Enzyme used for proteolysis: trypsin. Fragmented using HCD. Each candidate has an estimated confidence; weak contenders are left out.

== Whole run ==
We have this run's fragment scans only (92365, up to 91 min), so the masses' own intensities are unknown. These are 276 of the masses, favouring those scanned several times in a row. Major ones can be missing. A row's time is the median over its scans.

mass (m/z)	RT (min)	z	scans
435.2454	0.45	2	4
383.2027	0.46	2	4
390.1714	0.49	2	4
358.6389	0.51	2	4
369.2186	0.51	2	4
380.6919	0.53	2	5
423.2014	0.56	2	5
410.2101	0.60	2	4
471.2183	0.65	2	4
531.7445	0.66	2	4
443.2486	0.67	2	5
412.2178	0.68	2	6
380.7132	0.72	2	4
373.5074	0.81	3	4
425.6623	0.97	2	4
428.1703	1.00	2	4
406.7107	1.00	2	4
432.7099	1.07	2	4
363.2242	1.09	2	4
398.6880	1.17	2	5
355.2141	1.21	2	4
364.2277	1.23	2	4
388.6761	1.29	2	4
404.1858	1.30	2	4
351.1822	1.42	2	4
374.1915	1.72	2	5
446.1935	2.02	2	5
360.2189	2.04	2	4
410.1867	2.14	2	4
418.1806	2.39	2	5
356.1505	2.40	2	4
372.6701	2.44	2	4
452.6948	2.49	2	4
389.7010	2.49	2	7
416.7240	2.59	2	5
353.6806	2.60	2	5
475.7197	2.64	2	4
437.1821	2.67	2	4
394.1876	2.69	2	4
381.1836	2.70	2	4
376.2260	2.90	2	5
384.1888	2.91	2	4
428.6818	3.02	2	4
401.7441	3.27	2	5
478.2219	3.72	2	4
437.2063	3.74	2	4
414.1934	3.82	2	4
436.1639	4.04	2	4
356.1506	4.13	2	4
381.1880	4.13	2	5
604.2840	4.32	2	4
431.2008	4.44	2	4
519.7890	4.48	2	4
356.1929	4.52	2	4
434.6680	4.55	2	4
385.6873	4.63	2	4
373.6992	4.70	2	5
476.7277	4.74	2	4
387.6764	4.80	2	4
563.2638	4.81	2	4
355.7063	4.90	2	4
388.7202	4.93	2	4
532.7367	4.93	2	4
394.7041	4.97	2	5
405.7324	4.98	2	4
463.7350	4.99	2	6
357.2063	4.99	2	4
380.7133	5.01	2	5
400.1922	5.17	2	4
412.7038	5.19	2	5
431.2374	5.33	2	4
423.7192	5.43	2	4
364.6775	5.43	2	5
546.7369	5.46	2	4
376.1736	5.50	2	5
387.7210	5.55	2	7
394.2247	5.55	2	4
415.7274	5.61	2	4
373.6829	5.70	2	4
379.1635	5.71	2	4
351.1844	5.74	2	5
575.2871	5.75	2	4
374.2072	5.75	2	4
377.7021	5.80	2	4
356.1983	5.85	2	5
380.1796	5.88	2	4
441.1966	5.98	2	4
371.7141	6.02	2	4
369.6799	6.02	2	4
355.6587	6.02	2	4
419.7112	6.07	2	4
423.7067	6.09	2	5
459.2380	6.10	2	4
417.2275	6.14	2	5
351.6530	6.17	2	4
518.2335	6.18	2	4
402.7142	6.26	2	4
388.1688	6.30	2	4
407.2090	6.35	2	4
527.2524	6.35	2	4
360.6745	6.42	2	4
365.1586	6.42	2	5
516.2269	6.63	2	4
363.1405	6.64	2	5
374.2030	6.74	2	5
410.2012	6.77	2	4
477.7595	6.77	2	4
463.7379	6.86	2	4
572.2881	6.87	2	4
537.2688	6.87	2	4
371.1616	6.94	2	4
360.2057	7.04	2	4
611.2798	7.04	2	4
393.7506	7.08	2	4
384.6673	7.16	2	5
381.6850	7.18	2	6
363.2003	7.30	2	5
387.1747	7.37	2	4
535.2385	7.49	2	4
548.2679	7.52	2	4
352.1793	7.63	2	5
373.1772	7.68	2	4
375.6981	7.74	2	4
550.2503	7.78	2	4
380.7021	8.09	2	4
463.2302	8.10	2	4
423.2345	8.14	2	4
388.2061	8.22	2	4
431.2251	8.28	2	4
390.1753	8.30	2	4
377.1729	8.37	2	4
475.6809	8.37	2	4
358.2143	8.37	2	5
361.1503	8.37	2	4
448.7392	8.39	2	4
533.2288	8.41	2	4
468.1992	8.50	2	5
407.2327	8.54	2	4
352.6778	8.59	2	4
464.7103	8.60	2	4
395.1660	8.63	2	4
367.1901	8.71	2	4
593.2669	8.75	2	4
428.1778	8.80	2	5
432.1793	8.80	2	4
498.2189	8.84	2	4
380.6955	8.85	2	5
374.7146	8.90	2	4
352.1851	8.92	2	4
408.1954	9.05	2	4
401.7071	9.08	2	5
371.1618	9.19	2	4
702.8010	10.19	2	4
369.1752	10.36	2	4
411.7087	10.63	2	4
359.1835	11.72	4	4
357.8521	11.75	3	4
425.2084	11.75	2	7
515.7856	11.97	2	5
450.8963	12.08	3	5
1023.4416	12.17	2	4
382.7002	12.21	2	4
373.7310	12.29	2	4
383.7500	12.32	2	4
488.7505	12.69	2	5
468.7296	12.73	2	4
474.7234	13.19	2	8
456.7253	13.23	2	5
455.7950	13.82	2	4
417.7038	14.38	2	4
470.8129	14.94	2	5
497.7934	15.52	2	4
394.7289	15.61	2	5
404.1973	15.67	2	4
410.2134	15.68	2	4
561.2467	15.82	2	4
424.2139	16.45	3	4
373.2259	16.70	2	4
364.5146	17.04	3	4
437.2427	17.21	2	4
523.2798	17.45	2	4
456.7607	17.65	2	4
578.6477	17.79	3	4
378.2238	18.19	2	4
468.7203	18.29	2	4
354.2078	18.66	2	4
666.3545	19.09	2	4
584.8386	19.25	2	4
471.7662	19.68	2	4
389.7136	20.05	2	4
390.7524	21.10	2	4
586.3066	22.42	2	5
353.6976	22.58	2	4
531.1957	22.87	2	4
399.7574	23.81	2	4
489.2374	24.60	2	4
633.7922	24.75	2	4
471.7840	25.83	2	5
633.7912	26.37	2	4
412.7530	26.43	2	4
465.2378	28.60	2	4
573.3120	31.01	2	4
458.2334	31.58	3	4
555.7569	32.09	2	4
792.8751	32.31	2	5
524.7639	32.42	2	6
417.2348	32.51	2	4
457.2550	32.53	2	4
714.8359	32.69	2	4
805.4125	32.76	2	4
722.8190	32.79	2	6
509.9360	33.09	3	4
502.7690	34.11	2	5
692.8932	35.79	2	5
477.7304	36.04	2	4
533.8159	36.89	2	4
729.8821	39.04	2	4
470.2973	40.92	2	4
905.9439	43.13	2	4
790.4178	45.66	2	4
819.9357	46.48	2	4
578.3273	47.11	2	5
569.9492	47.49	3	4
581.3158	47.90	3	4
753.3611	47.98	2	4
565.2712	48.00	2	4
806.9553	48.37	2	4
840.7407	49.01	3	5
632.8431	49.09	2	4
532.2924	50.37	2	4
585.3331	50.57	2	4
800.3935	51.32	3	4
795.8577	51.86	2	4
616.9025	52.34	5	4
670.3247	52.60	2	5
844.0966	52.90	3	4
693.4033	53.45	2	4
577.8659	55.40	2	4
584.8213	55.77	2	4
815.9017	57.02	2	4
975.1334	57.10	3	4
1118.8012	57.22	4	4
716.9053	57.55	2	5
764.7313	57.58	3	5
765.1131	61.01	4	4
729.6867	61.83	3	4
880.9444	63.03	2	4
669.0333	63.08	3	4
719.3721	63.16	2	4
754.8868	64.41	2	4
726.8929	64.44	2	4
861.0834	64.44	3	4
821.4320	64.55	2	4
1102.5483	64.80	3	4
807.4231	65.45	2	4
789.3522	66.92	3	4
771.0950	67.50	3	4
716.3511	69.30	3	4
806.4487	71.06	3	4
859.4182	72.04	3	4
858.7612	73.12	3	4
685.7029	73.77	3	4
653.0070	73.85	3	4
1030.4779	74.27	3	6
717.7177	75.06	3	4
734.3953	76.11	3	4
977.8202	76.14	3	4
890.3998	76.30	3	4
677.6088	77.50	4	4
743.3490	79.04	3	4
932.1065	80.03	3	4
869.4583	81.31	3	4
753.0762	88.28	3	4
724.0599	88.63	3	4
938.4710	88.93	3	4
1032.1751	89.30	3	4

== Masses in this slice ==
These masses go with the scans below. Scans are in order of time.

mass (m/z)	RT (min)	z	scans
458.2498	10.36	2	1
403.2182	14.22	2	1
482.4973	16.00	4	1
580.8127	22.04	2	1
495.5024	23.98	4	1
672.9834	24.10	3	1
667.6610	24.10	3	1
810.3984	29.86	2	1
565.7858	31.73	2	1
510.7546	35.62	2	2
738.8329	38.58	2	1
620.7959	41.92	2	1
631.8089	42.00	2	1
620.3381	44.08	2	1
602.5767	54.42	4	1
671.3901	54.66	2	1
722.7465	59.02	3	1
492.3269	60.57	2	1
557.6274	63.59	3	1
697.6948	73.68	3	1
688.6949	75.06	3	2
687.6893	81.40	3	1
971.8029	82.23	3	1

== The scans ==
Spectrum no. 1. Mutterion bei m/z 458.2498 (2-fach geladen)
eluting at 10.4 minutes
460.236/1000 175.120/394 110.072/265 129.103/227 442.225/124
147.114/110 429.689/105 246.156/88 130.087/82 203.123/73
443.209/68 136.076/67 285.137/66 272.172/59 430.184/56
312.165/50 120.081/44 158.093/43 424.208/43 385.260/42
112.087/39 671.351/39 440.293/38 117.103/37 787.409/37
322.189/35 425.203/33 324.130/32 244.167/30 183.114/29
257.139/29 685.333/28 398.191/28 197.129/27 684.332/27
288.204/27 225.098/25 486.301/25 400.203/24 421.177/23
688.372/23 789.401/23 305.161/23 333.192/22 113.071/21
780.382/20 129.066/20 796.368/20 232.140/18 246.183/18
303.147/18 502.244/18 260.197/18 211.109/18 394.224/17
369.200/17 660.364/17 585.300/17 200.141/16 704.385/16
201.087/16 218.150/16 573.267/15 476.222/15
Fragment assignments:
129.103 y1-H2O
147.114 y1
130.087 y1-NH3
440.293 y4
787.409 y7
246.183 y2
573.267 b5
476.222 b4
Interpretation: KSEMPPVK, 90%

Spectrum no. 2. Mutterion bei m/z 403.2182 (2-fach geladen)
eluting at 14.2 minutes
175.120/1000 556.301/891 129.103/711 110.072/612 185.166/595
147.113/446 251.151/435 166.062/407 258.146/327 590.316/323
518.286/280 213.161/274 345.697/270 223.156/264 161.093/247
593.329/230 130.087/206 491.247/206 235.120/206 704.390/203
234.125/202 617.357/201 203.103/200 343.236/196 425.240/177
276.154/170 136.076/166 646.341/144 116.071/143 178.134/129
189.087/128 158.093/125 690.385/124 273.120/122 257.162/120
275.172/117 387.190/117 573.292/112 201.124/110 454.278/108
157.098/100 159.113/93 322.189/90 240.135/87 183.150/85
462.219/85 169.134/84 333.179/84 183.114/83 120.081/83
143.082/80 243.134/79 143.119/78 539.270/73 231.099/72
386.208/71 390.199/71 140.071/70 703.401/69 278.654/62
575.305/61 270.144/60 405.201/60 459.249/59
Fragment assignments:
129.103 y1-H2O
147.113 y1
258.146 y2-H2O
518.286 y4
161.093 a2
130.087 y1-NH3
704.390 y6
617.357 y5
276.154 y2
189.087 b2
387.190 y3-H2O
270.144 b3-H2O
405.201 y3
Interpretation: TSVLEEK, 90%

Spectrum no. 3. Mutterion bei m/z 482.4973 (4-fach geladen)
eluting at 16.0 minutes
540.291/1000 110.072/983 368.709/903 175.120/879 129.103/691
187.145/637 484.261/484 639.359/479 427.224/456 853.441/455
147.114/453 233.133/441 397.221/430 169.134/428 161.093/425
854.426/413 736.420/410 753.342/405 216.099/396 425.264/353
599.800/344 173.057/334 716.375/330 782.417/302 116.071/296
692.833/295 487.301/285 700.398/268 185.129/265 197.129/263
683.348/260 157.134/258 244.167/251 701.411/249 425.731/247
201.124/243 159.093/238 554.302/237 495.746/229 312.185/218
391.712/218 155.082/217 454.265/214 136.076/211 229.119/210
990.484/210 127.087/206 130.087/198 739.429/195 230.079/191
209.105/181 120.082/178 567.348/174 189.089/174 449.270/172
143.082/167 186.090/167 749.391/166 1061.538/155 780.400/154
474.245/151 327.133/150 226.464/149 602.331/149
Fragment assignments:
110.072 imm. H
175.120 y1
427.224 y8^2
853.441 y8
161.093 a2
599.800 y11^2
716.375 y7
692.833 y12^2
487.301 y5
159.093 imm. W
495.746 y9^2
990.484 y9
189.089 b2
749.391 y13^2
1061.538 y10
602.331 y6
Interpretation: TSQILWHAHHNDAAAVR, 99%

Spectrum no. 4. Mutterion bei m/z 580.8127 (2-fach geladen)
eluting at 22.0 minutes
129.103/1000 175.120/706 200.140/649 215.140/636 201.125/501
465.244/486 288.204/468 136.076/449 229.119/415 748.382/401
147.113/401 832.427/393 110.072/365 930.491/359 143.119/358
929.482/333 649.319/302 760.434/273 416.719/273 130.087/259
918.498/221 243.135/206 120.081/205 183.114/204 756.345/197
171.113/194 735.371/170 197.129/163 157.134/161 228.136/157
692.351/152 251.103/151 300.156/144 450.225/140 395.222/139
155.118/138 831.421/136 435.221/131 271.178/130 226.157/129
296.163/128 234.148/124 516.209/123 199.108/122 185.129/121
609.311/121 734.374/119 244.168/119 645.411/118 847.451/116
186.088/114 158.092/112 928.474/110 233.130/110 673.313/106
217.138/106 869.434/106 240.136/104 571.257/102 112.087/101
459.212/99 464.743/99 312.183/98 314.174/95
Fragment assignments:
129.103 y1-H2O
215.140 a2
748.382 y7
147.113 y1
649.319 y6
130.087 y1-NH3
918.498 y9
243.135 b2
450.225 y4
395.222 b4-H2O
296.163 b3-H2O
234.148 y2
847.451 y8
314.174 b3
Interpretation: EIAVVAQSESK, 99%

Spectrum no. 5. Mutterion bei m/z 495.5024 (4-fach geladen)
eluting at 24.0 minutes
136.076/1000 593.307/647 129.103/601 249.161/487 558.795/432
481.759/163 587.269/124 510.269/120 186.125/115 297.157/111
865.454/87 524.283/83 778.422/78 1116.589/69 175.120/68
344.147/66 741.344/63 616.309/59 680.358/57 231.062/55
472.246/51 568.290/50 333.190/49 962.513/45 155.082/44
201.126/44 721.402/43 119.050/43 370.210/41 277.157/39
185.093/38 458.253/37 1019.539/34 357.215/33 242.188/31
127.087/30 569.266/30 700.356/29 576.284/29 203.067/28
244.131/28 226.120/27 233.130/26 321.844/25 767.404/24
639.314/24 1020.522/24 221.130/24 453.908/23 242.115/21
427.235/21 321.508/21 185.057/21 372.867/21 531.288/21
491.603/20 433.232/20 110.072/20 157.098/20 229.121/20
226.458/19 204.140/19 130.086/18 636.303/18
Fragment assignments:
136.076 imm. Y
593.307 y5
249.161 a2
558.795 y11^2
481.759 y9^2
510.269 y10^2
186.125 internal-GK
297.157 y5^2
865.454 y8
524.283 internal-PGPSGK
778.422 y7
1116.589 y11
175.120 y1
344.147 internal-IDD
616.309 y12^2
680.358 y13^2
231.062 internal-DD
472.246 internal-DDLK
568.290 y16^3
333.190 y3
962.513 y9
155.082 internal-PG
201.126 internal-ID-CO
721.402 y6
370.210 internal-PSGK
277.157 b2
185.093 internal-PS
1019.539 y10
357.215 internal-DLK
242.188 internal-LK
127.087 internal-PG-CO
576.284 y5-NH3
203.067 internal-DD-CO
244.131 internal-KD
321.844 y9^3 13C
453.908 y13^3
242.115 internal-GPS
321.508 y9^3
372.867 y11^3
491.603 y14^3
433.232 y8^2
157.098 internal-PS-CO
229.121 internal-ID
Interpretation: YIDDLKDPGPSGKPYSAR, 99%

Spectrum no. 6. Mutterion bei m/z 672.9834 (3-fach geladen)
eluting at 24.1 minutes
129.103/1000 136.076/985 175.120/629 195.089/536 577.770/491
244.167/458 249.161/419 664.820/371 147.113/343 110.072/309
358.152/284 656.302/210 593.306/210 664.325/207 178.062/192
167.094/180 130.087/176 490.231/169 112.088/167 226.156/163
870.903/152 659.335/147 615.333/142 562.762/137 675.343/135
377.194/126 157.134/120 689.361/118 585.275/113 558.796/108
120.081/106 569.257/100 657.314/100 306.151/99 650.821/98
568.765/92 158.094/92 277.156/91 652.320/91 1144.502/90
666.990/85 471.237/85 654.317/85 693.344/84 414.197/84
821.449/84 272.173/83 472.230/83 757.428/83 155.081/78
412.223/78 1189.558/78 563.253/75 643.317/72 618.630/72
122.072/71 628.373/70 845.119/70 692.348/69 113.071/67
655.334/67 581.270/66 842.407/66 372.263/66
Fragment assignments:
136.076 imm. Y
175.120 y1
249.161 a2
593.306 y5
112.088 imm. R-NH3
870.903 y16^2
558.796 y11^2
158.094 y1-NH3
277.156 b2
618.630 y17^3
Interpretation: YIDDLKDPGPSGKPYSAR + a calcium ion in place of two protons (+37.947 Da) (site open), 40%

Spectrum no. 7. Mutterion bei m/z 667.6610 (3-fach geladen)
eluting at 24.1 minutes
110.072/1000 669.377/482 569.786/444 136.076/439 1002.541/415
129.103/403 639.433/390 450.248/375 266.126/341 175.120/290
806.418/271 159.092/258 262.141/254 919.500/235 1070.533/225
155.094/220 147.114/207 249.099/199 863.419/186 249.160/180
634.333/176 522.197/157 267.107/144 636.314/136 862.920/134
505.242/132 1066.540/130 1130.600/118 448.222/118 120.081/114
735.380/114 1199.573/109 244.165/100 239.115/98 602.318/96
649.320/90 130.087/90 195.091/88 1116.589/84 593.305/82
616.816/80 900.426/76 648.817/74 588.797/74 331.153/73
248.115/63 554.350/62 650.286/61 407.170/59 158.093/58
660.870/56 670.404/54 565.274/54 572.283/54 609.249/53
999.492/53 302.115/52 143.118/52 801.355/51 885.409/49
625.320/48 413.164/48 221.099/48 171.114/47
Fragment assignments:
136.076 imm. Y
175.120 y1
863.419 y16^2 13C
249.160 a2
862.920 y16^2
1116.589 y11
593.305 y5
158.093 y1-NH3
885.409 b7
Interpretation: YIDDLKDPGPSGKPYSAR plus a sodium ion in place of a proton (+21.982 Da), site not determined, 40%

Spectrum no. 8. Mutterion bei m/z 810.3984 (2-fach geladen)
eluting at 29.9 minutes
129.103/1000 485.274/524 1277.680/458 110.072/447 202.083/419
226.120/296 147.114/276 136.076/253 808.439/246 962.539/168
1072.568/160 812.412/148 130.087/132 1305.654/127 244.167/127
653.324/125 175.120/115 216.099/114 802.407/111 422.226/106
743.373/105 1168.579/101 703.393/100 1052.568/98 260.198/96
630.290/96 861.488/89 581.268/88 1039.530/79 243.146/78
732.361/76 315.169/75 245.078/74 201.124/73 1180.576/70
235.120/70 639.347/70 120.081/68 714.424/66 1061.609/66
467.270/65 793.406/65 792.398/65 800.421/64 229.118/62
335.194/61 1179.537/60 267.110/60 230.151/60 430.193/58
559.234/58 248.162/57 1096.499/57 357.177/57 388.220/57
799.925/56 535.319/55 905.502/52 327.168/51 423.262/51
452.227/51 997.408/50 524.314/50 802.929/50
Fragment assignments:
129.103 y1-H2O
110.072 imm. H
202.083 b2
147.114 y1
136.076 imm. Y
130.087 y1-NH3
1305.654 y11
653.324 y11^2
1168.579 y10
260.198 y2
581.268 b5
1039.530 y9
315.169 b3
1179.537 b11-H2O
1096.499 b10
423.262 y3
452.227 b4
524.314 y4
Interpretation: NSLHEAESEVTYLK, 75%

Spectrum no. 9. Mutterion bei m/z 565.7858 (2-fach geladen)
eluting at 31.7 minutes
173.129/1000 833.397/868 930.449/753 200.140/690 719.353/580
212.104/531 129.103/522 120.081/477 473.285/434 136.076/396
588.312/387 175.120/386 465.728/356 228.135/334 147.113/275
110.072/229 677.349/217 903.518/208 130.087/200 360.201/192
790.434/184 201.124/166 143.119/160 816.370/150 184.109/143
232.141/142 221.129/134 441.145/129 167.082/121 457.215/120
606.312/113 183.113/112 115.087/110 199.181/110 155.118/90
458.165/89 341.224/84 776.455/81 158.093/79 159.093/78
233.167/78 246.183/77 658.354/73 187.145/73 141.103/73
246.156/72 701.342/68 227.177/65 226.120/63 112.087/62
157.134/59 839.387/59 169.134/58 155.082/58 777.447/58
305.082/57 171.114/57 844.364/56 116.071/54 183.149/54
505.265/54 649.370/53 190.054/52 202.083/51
Fragment assignments:
173.129 a2
833.397 y7
930.449 y8
719.353 y6
212.104 internal-PN
473.285 y4
588.312 y5
175.120 y1
465.728 y8^2
360.201 y3
201.124 b2
816.370 y7-NH3
184.109 internal-PN-CO
232.141 y2
457.215 y8-NH3^2
183.113 b2-H2O
158.093 y1-NH3
701.342 y6-H2O
112.087 imm. R-NH3
Interpretation: SIPNMDIQGR, 99%
Apparently also in the isolation window: NIIIATGSDVK, charge 2, m/z 565.82; its peaks: y1 147.113, b2 228.135, y2 246.183, y5 505.265, y6 606.312, y7 677.349, y8 790.434, y9 903.518

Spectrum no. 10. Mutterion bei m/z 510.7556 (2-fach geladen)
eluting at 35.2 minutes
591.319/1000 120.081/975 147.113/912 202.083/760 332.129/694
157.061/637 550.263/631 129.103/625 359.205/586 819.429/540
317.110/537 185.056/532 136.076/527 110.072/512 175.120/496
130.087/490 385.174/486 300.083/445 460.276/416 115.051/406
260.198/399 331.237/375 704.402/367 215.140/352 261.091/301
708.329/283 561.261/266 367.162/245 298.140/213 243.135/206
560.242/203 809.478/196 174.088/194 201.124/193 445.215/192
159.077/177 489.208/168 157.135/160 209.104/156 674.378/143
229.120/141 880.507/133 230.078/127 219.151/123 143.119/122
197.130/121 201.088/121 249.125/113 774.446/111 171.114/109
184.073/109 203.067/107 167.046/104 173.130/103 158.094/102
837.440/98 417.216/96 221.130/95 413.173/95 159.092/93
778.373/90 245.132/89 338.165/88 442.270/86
Fragment assignments:
591.319 y5
147.113 y1
202.083 b2
332.129 internal-MEA
129.103 y1-H2O
819.429 y7
317.110 b3
185.056 b2-NH3
130.087 y1-NH3
300.083 b3-NH3
460.276 y4
260.198 y2
331.237 y3
704.402 y6
174.088 a2
445.215 internal-LMEA
184.073 b2-H2O
442.270 y4-H2O
Interpretation: SNDLMEAIK, 99%

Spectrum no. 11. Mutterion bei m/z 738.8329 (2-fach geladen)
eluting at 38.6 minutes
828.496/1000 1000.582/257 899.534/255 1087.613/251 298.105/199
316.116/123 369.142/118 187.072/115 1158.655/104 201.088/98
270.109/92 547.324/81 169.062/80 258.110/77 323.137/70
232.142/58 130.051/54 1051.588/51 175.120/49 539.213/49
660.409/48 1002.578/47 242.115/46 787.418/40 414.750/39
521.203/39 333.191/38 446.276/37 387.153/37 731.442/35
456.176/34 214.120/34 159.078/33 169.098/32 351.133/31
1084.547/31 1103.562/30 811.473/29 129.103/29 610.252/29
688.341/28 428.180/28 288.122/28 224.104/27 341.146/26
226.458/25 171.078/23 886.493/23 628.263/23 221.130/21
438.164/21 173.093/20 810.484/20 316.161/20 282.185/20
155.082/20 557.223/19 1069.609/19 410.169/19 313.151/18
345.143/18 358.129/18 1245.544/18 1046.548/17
Fragment assignments: none
Interpretation: not identified
Several fragments fit a peptide of similar m/z: EGEASTAPALTLTGR, charge 2, m/z 737.38; its peaks: y1 175.120, b2 187.072, y2 232.142, b3 316.116, y3 333.191, b4 387.153, y5 547.324, y6 660.409, y7 731.442, y8 828.496, y9 899.534, y10 1000.582, y11 1087.613, y12 1158.655

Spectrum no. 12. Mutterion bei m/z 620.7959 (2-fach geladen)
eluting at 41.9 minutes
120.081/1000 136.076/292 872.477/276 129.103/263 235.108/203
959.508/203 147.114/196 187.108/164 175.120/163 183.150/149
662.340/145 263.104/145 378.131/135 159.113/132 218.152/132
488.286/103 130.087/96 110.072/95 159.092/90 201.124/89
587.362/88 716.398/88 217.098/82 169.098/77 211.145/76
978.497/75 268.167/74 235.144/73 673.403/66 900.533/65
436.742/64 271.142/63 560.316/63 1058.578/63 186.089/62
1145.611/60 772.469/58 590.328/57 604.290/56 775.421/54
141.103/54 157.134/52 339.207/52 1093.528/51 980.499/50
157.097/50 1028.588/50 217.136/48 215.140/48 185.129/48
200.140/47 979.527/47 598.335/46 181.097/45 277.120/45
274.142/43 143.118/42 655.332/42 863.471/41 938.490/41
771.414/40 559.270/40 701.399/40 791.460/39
Fragment assignments:
120.081 imm. F
129.103 y1-H2O
235.108 a2
147.114 y1
263.104 b2
378.131 b3
218.152 y2
488.286 y5
130.087 y1-NH3
201.124 y2-NH3
587.362 y6
716.398 y7
978.497 y9
271.142 internal-VGN
1093.528 y10
200.140 y2-H2O
863.471 y8
Interpretation: FDDFEVGNVAK, 99%

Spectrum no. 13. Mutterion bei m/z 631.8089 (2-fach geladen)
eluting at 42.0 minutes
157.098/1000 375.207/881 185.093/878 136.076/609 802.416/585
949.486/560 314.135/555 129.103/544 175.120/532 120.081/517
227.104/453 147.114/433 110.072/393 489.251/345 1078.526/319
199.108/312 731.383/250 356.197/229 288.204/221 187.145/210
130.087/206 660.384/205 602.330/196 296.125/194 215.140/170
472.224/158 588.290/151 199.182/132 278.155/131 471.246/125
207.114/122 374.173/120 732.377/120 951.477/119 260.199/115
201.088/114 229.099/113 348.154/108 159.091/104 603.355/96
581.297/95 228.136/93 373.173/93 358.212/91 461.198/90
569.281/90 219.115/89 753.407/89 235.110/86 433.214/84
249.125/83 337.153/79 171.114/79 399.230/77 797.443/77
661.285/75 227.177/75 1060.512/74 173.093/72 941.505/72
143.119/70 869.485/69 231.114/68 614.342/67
Fragment assignments:
157.098 a2
375.207 y3
185.093 b2
802.416 y7
949.486 y8
314.135 b3
129.103 y1-H2O
120.081 imm. F
227.104 internal-PE
147.114 y1
489.251 y4
1078.526 y9
199.108 internal-PE-CO
731.383 y6
130.087 y1-NH3
602.330 y5
296.125 b3-H2O
472.224 y4-NH3
588.290 y10^2
278.155 y2
374.173 internal-PEF
201.088 internal-AE
348.154 internal-EFA
228.136 internal-IN
219.115 internal-FA
661.285 b6
1060.512 y9-H2O
173.093 internal-AE-CO
Interpretation: SPEFAEINPMK, 99%

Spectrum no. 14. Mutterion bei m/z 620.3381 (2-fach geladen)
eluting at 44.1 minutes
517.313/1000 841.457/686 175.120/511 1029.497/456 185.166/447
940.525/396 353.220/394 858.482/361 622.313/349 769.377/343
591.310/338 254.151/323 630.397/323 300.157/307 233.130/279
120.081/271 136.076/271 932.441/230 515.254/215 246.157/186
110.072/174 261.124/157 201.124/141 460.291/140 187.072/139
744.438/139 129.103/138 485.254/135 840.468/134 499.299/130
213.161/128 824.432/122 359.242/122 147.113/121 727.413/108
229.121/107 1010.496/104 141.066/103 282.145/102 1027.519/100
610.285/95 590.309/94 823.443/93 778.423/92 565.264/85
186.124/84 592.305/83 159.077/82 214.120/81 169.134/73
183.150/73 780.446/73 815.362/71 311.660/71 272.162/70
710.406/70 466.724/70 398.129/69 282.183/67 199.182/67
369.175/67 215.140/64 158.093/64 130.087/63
Fragment assignments:
517.313 y5
841.457 y8
175.120 y1
940.525 y9
630.397 y6
300.157 b3
246.157 y2
460.291 y4
187.072 b2
744.438 y7
499.299 y5-H2O
824.432 y8-NH3
359.242 y3
727.413 y7-NH3
282.145 b3-H2O
610.285 b6
823.443 y8-H2O
159.077 a2
272.162 a3
158.093 y1-NH3
Interpretation: ADLVN(-nh3)NLGTIAR, 70%; or ADLVNN(-nh3)LGTIAR, 5%

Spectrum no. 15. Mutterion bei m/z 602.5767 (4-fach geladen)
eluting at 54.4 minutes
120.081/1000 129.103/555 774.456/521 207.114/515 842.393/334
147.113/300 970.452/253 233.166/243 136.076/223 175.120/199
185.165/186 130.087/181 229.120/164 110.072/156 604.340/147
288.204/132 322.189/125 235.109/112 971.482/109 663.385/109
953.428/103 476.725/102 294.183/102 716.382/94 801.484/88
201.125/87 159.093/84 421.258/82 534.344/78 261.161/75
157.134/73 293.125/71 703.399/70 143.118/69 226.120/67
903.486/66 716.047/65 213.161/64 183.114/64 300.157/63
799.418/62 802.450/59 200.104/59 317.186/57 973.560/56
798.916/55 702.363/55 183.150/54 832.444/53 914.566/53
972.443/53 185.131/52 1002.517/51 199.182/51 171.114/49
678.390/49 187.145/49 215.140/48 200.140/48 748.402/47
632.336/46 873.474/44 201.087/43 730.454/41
Fragment assignments:
129.103 y1-H2O
147.113 y1
130.087 y1-NH3
110.072 imm. H
703.399 b13^2
1002.517 y9
873.474 y8
Interpretation: SKADHGVELLNKLEAGLDELQK, 60%

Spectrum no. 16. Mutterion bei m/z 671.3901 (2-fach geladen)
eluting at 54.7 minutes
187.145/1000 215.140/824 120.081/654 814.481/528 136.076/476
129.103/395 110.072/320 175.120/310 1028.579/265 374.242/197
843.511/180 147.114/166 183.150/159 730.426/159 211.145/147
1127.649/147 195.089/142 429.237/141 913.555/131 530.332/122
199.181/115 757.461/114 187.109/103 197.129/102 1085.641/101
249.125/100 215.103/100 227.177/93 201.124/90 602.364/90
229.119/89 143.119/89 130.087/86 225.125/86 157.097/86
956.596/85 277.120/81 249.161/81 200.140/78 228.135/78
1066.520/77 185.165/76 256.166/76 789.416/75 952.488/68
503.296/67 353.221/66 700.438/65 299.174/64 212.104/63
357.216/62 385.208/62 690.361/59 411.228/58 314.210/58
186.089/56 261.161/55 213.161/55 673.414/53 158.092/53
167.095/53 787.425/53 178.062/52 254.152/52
Fragment assignments:
187.145 a2
215.140 b2
814.481 y9
129.103 y1-H2O
1028.579 y11
374.242 y3
147.114 y1
1127.649 y12
429.237 b4
913.555 y10
530.332 y5
757.461 y8
187.109 internal-VD-CO
197.129 b2-H2O
215.103 internal-VD
130.087 y1-NH3
157.097 internal-VG
200.140 internal-NL-CO
228.135 internal-NL
185.165 internal-LV-CO
700.438 y7
357.216 y3-NH3
411.228 b4-H2O
314.210 b3
213.161 internal-LV
Interpretation: TLVDVGGGLGVNLK, 99%

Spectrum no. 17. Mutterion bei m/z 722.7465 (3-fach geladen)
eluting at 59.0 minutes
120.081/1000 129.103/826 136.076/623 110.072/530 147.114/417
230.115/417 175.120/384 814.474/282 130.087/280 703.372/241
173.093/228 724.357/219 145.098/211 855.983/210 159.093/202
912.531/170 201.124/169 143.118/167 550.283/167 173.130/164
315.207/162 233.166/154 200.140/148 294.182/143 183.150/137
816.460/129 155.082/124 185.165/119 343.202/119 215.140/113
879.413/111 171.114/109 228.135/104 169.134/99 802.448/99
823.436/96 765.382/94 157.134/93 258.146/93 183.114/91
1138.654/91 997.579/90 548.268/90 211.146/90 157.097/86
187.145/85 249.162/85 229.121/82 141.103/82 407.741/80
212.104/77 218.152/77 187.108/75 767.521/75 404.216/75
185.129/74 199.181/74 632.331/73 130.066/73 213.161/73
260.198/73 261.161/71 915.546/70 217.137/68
Fragment assignments:
129.103 y1-H2O
147.114 y1
230.115 b3
130.087 y1-NH3
703.372 y6
173.093 b2
145.098 a2
855.983 y16^2
912.531 y17^2
155.082 b2-H2O
343.202 b4
228.135 internal-GLG
802.448 y7
258.146 y2-NH3
997.579 y19^2
212.104 b3-H2O
Interpretation: TAGLIGLGRDPLSIVQQTAQK, 90%

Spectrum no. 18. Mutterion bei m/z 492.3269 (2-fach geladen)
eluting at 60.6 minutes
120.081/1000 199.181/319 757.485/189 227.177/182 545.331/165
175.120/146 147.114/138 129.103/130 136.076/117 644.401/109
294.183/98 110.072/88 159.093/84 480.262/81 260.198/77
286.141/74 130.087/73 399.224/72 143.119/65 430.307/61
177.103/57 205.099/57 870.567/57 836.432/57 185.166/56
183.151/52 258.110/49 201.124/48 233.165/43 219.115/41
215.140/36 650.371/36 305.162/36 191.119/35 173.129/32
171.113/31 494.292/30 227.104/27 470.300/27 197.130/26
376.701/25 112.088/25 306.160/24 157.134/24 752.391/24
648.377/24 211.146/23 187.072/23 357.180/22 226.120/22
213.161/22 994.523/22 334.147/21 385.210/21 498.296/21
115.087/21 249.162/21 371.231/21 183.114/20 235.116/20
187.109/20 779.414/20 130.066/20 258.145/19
Fragment assignments:
199.181 a2
757.485 y7
227.177 b2
545.331 y5
147.114 y1
129.103 y1-H2O
644.401 y6
260.198 y2
286.141 internal-VDA
130.087 y1-NH3
399.224 internal-IVDA
430.307 y4
870.567 y8
385.210 internal-VDAV
Interpretation: LIIVDAVLK, 98%

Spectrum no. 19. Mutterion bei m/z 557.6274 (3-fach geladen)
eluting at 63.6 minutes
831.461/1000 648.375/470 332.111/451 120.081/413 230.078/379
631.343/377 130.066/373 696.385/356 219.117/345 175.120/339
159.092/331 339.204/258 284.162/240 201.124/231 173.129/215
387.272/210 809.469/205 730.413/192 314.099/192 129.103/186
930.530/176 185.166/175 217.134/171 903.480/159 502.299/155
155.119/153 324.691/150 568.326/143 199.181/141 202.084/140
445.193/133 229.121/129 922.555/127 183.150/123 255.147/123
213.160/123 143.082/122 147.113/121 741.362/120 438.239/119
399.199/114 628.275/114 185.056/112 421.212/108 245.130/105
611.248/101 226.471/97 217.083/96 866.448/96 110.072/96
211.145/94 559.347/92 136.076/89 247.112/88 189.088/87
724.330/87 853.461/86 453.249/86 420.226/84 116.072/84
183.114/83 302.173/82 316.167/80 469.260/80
Fragment assignments:
831.461 y7
230.078 b2
631.343 y5
175.120 y1
387.272 y3
730.413 y6
930.530 y8
502.299 y4
202.084 a2
445.193 internal-TVED
741.362 b8
628.275 b7
611.248 b7-NH3
724.330 b8-NH3
Interpretation: DNLGGGNLVTVEDIVR, 99%

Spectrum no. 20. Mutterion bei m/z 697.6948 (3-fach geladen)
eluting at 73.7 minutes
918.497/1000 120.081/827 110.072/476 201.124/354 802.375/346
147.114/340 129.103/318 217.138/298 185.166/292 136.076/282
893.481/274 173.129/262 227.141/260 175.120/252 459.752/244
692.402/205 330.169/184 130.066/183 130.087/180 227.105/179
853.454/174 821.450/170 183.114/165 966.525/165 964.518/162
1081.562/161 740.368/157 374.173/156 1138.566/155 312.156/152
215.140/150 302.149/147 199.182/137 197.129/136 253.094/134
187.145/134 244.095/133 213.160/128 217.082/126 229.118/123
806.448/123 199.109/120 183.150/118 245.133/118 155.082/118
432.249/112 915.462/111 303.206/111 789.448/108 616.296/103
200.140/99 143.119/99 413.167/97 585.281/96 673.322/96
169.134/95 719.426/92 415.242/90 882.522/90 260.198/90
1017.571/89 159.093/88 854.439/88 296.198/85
Fragment assignments:
918.497 y8
120.081 imm. F
147.114 y1
129.103 y1-H2O
217.138 a2
459.752 y8^2
692.402 y6
330.169 internal-LSE
130.087 y1-NH3
821.450 y7
374.173 internal-PEF
312.156 internal-LSE-H2O
245.133 b2
432.249 y4
915.462 y17-NH3^2
303.206 y3
673.322 internal-PEFIEG
Interpretation: MLSEIGSVENIPEFIEGVK, 45%; or MLSEIGSVENIPEFLEGVK, 45%

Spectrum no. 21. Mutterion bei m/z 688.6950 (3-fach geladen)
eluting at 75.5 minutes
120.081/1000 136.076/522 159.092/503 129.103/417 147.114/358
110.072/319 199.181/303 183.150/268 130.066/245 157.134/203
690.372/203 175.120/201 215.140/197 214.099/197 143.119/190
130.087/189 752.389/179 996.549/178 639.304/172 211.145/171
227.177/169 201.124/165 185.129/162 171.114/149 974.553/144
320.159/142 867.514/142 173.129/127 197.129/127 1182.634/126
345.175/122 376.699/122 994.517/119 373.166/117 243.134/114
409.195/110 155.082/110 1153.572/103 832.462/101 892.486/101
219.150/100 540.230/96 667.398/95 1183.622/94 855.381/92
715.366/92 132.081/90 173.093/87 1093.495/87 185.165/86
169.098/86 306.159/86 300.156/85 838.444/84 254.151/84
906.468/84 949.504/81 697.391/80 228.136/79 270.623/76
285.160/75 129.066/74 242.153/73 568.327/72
Fragment assignments:
159.092 imm. W
129.103 y1-H2O
147.114 y1
110.072 imm. H
130.087 y1-NH3
752.389 y13-H2O^2
996.549 y9
867.514 y8
1182.634 y10
345.175 a2
373.166 b2
667.398 y6
300.156 internal-LGE
568.327 y5
Interpretation: WWLGEPLWETVVNHGLK, 90%

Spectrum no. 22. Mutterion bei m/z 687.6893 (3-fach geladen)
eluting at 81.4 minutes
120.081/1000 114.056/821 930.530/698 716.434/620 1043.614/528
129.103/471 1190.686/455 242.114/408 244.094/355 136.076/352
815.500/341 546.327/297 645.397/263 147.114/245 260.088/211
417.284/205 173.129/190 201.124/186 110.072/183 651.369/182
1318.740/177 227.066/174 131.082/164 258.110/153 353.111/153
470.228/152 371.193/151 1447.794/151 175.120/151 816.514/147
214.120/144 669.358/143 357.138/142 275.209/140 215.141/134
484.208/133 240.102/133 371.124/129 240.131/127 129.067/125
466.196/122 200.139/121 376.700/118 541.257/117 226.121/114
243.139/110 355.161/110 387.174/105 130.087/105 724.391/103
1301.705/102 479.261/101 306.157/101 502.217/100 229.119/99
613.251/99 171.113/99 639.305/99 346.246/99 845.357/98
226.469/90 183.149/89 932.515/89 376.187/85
Fragment assignments:
120.081 imm. F
114.056 b1
930.530 y9
716.434 y7
1043.614 y10
129.103 y1-H2O
1190.686 y11
242.114 b2
244.094 internal-QD
815.500 y8
546.327 y5
645.397 y6
147.114 y1
260.088 internal-DGS
417.284 y4
173.129 internal-SL-CO
201.124 internal-SL
651.369 y12-NH3^2
1318.740 y12
258.110 internal-EQ
371.193 internal-LEQ
1447.794 y13
214.120 a2
357.138 b3
275.209 y2
200.139 internal-AK
130.087 y1-NH3
724.391 y13^2
1301.705 y12-NH3
229.119 internal-LD
171.113 internal-VA
346.246 y3
376.187 internal-FLD
Interpretation: (ac)-AQDGSLEQFLDVAVEAAKK, 99%

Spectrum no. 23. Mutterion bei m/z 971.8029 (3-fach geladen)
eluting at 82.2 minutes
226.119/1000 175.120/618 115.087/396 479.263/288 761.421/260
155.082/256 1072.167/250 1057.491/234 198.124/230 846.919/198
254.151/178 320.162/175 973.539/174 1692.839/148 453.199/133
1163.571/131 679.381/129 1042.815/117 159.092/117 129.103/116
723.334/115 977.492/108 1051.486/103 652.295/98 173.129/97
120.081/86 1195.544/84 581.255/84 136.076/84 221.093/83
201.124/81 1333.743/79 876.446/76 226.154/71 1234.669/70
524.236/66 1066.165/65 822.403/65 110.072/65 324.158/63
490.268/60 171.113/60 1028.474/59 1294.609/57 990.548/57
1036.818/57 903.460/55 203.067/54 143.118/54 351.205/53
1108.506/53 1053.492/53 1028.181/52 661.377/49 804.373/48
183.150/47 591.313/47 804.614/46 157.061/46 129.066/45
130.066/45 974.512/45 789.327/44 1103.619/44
Fragment assignments:
175.120 y1
846.919 y14^2
1692.839 y14
120.081 imm. F
1195.544 y9
136.076 imm. Y
110.072 imm. H
1294.609 y10
903.460 y15^2
203.067 b2
1108.506 y8
789.327 b7
Interpretation: SDETENIGYVIPTTVVSHFLEDYER, 90%

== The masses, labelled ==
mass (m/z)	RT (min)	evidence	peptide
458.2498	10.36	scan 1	KSEMPPVK
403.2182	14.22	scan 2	TSVLEEK
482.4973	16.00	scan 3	TSQILWHAHHNDAAAVR
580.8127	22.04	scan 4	EIAVVAQSESK
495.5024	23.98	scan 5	YIDDLKDPGPSGKPYSAR
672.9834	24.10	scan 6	YIDDLKDPGPSGKPYSAR + a calcium ion in place of two protons (+37.947 Da) (site open) (only a guess)
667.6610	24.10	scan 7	YIDDLKDPGPSGKPYSAR, carrying a sodium ion in place of a proton (+21.982 Da) at an undetermined site (only a guess)
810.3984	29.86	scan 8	NSLHEAESEVTYLK (uncertain)
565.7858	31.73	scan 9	SIPNMDIQGR
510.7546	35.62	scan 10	SNDLMEAIK
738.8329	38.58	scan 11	unknown
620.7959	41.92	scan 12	FDDFEVGNVAK
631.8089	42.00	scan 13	SPEFAEINPMK
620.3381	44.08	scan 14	ADLVN(-nh3)NLGTIAR (uncertain)
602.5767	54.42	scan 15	SKADHGVELLNKLEAGLDELQK (uncertain)
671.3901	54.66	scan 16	TLVDVGGGLGVNLK
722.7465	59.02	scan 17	TAGLIGLGRDPLSIVQQTAQK
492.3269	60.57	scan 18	LIIVDAVLK
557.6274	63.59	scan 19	DNLGGGNLVTVEDIVR
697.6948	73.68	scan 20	MLSEIGSVENIPEFIEGVK (I or L uncertain)
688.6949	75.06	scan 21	WWLGEPLWETVVNHGLK
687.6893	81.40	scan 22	(ac)-AQDGSLEQFLDVAVEAAKK
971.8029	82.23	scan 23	SDETENIGYVIPTTVVSHFLEDYER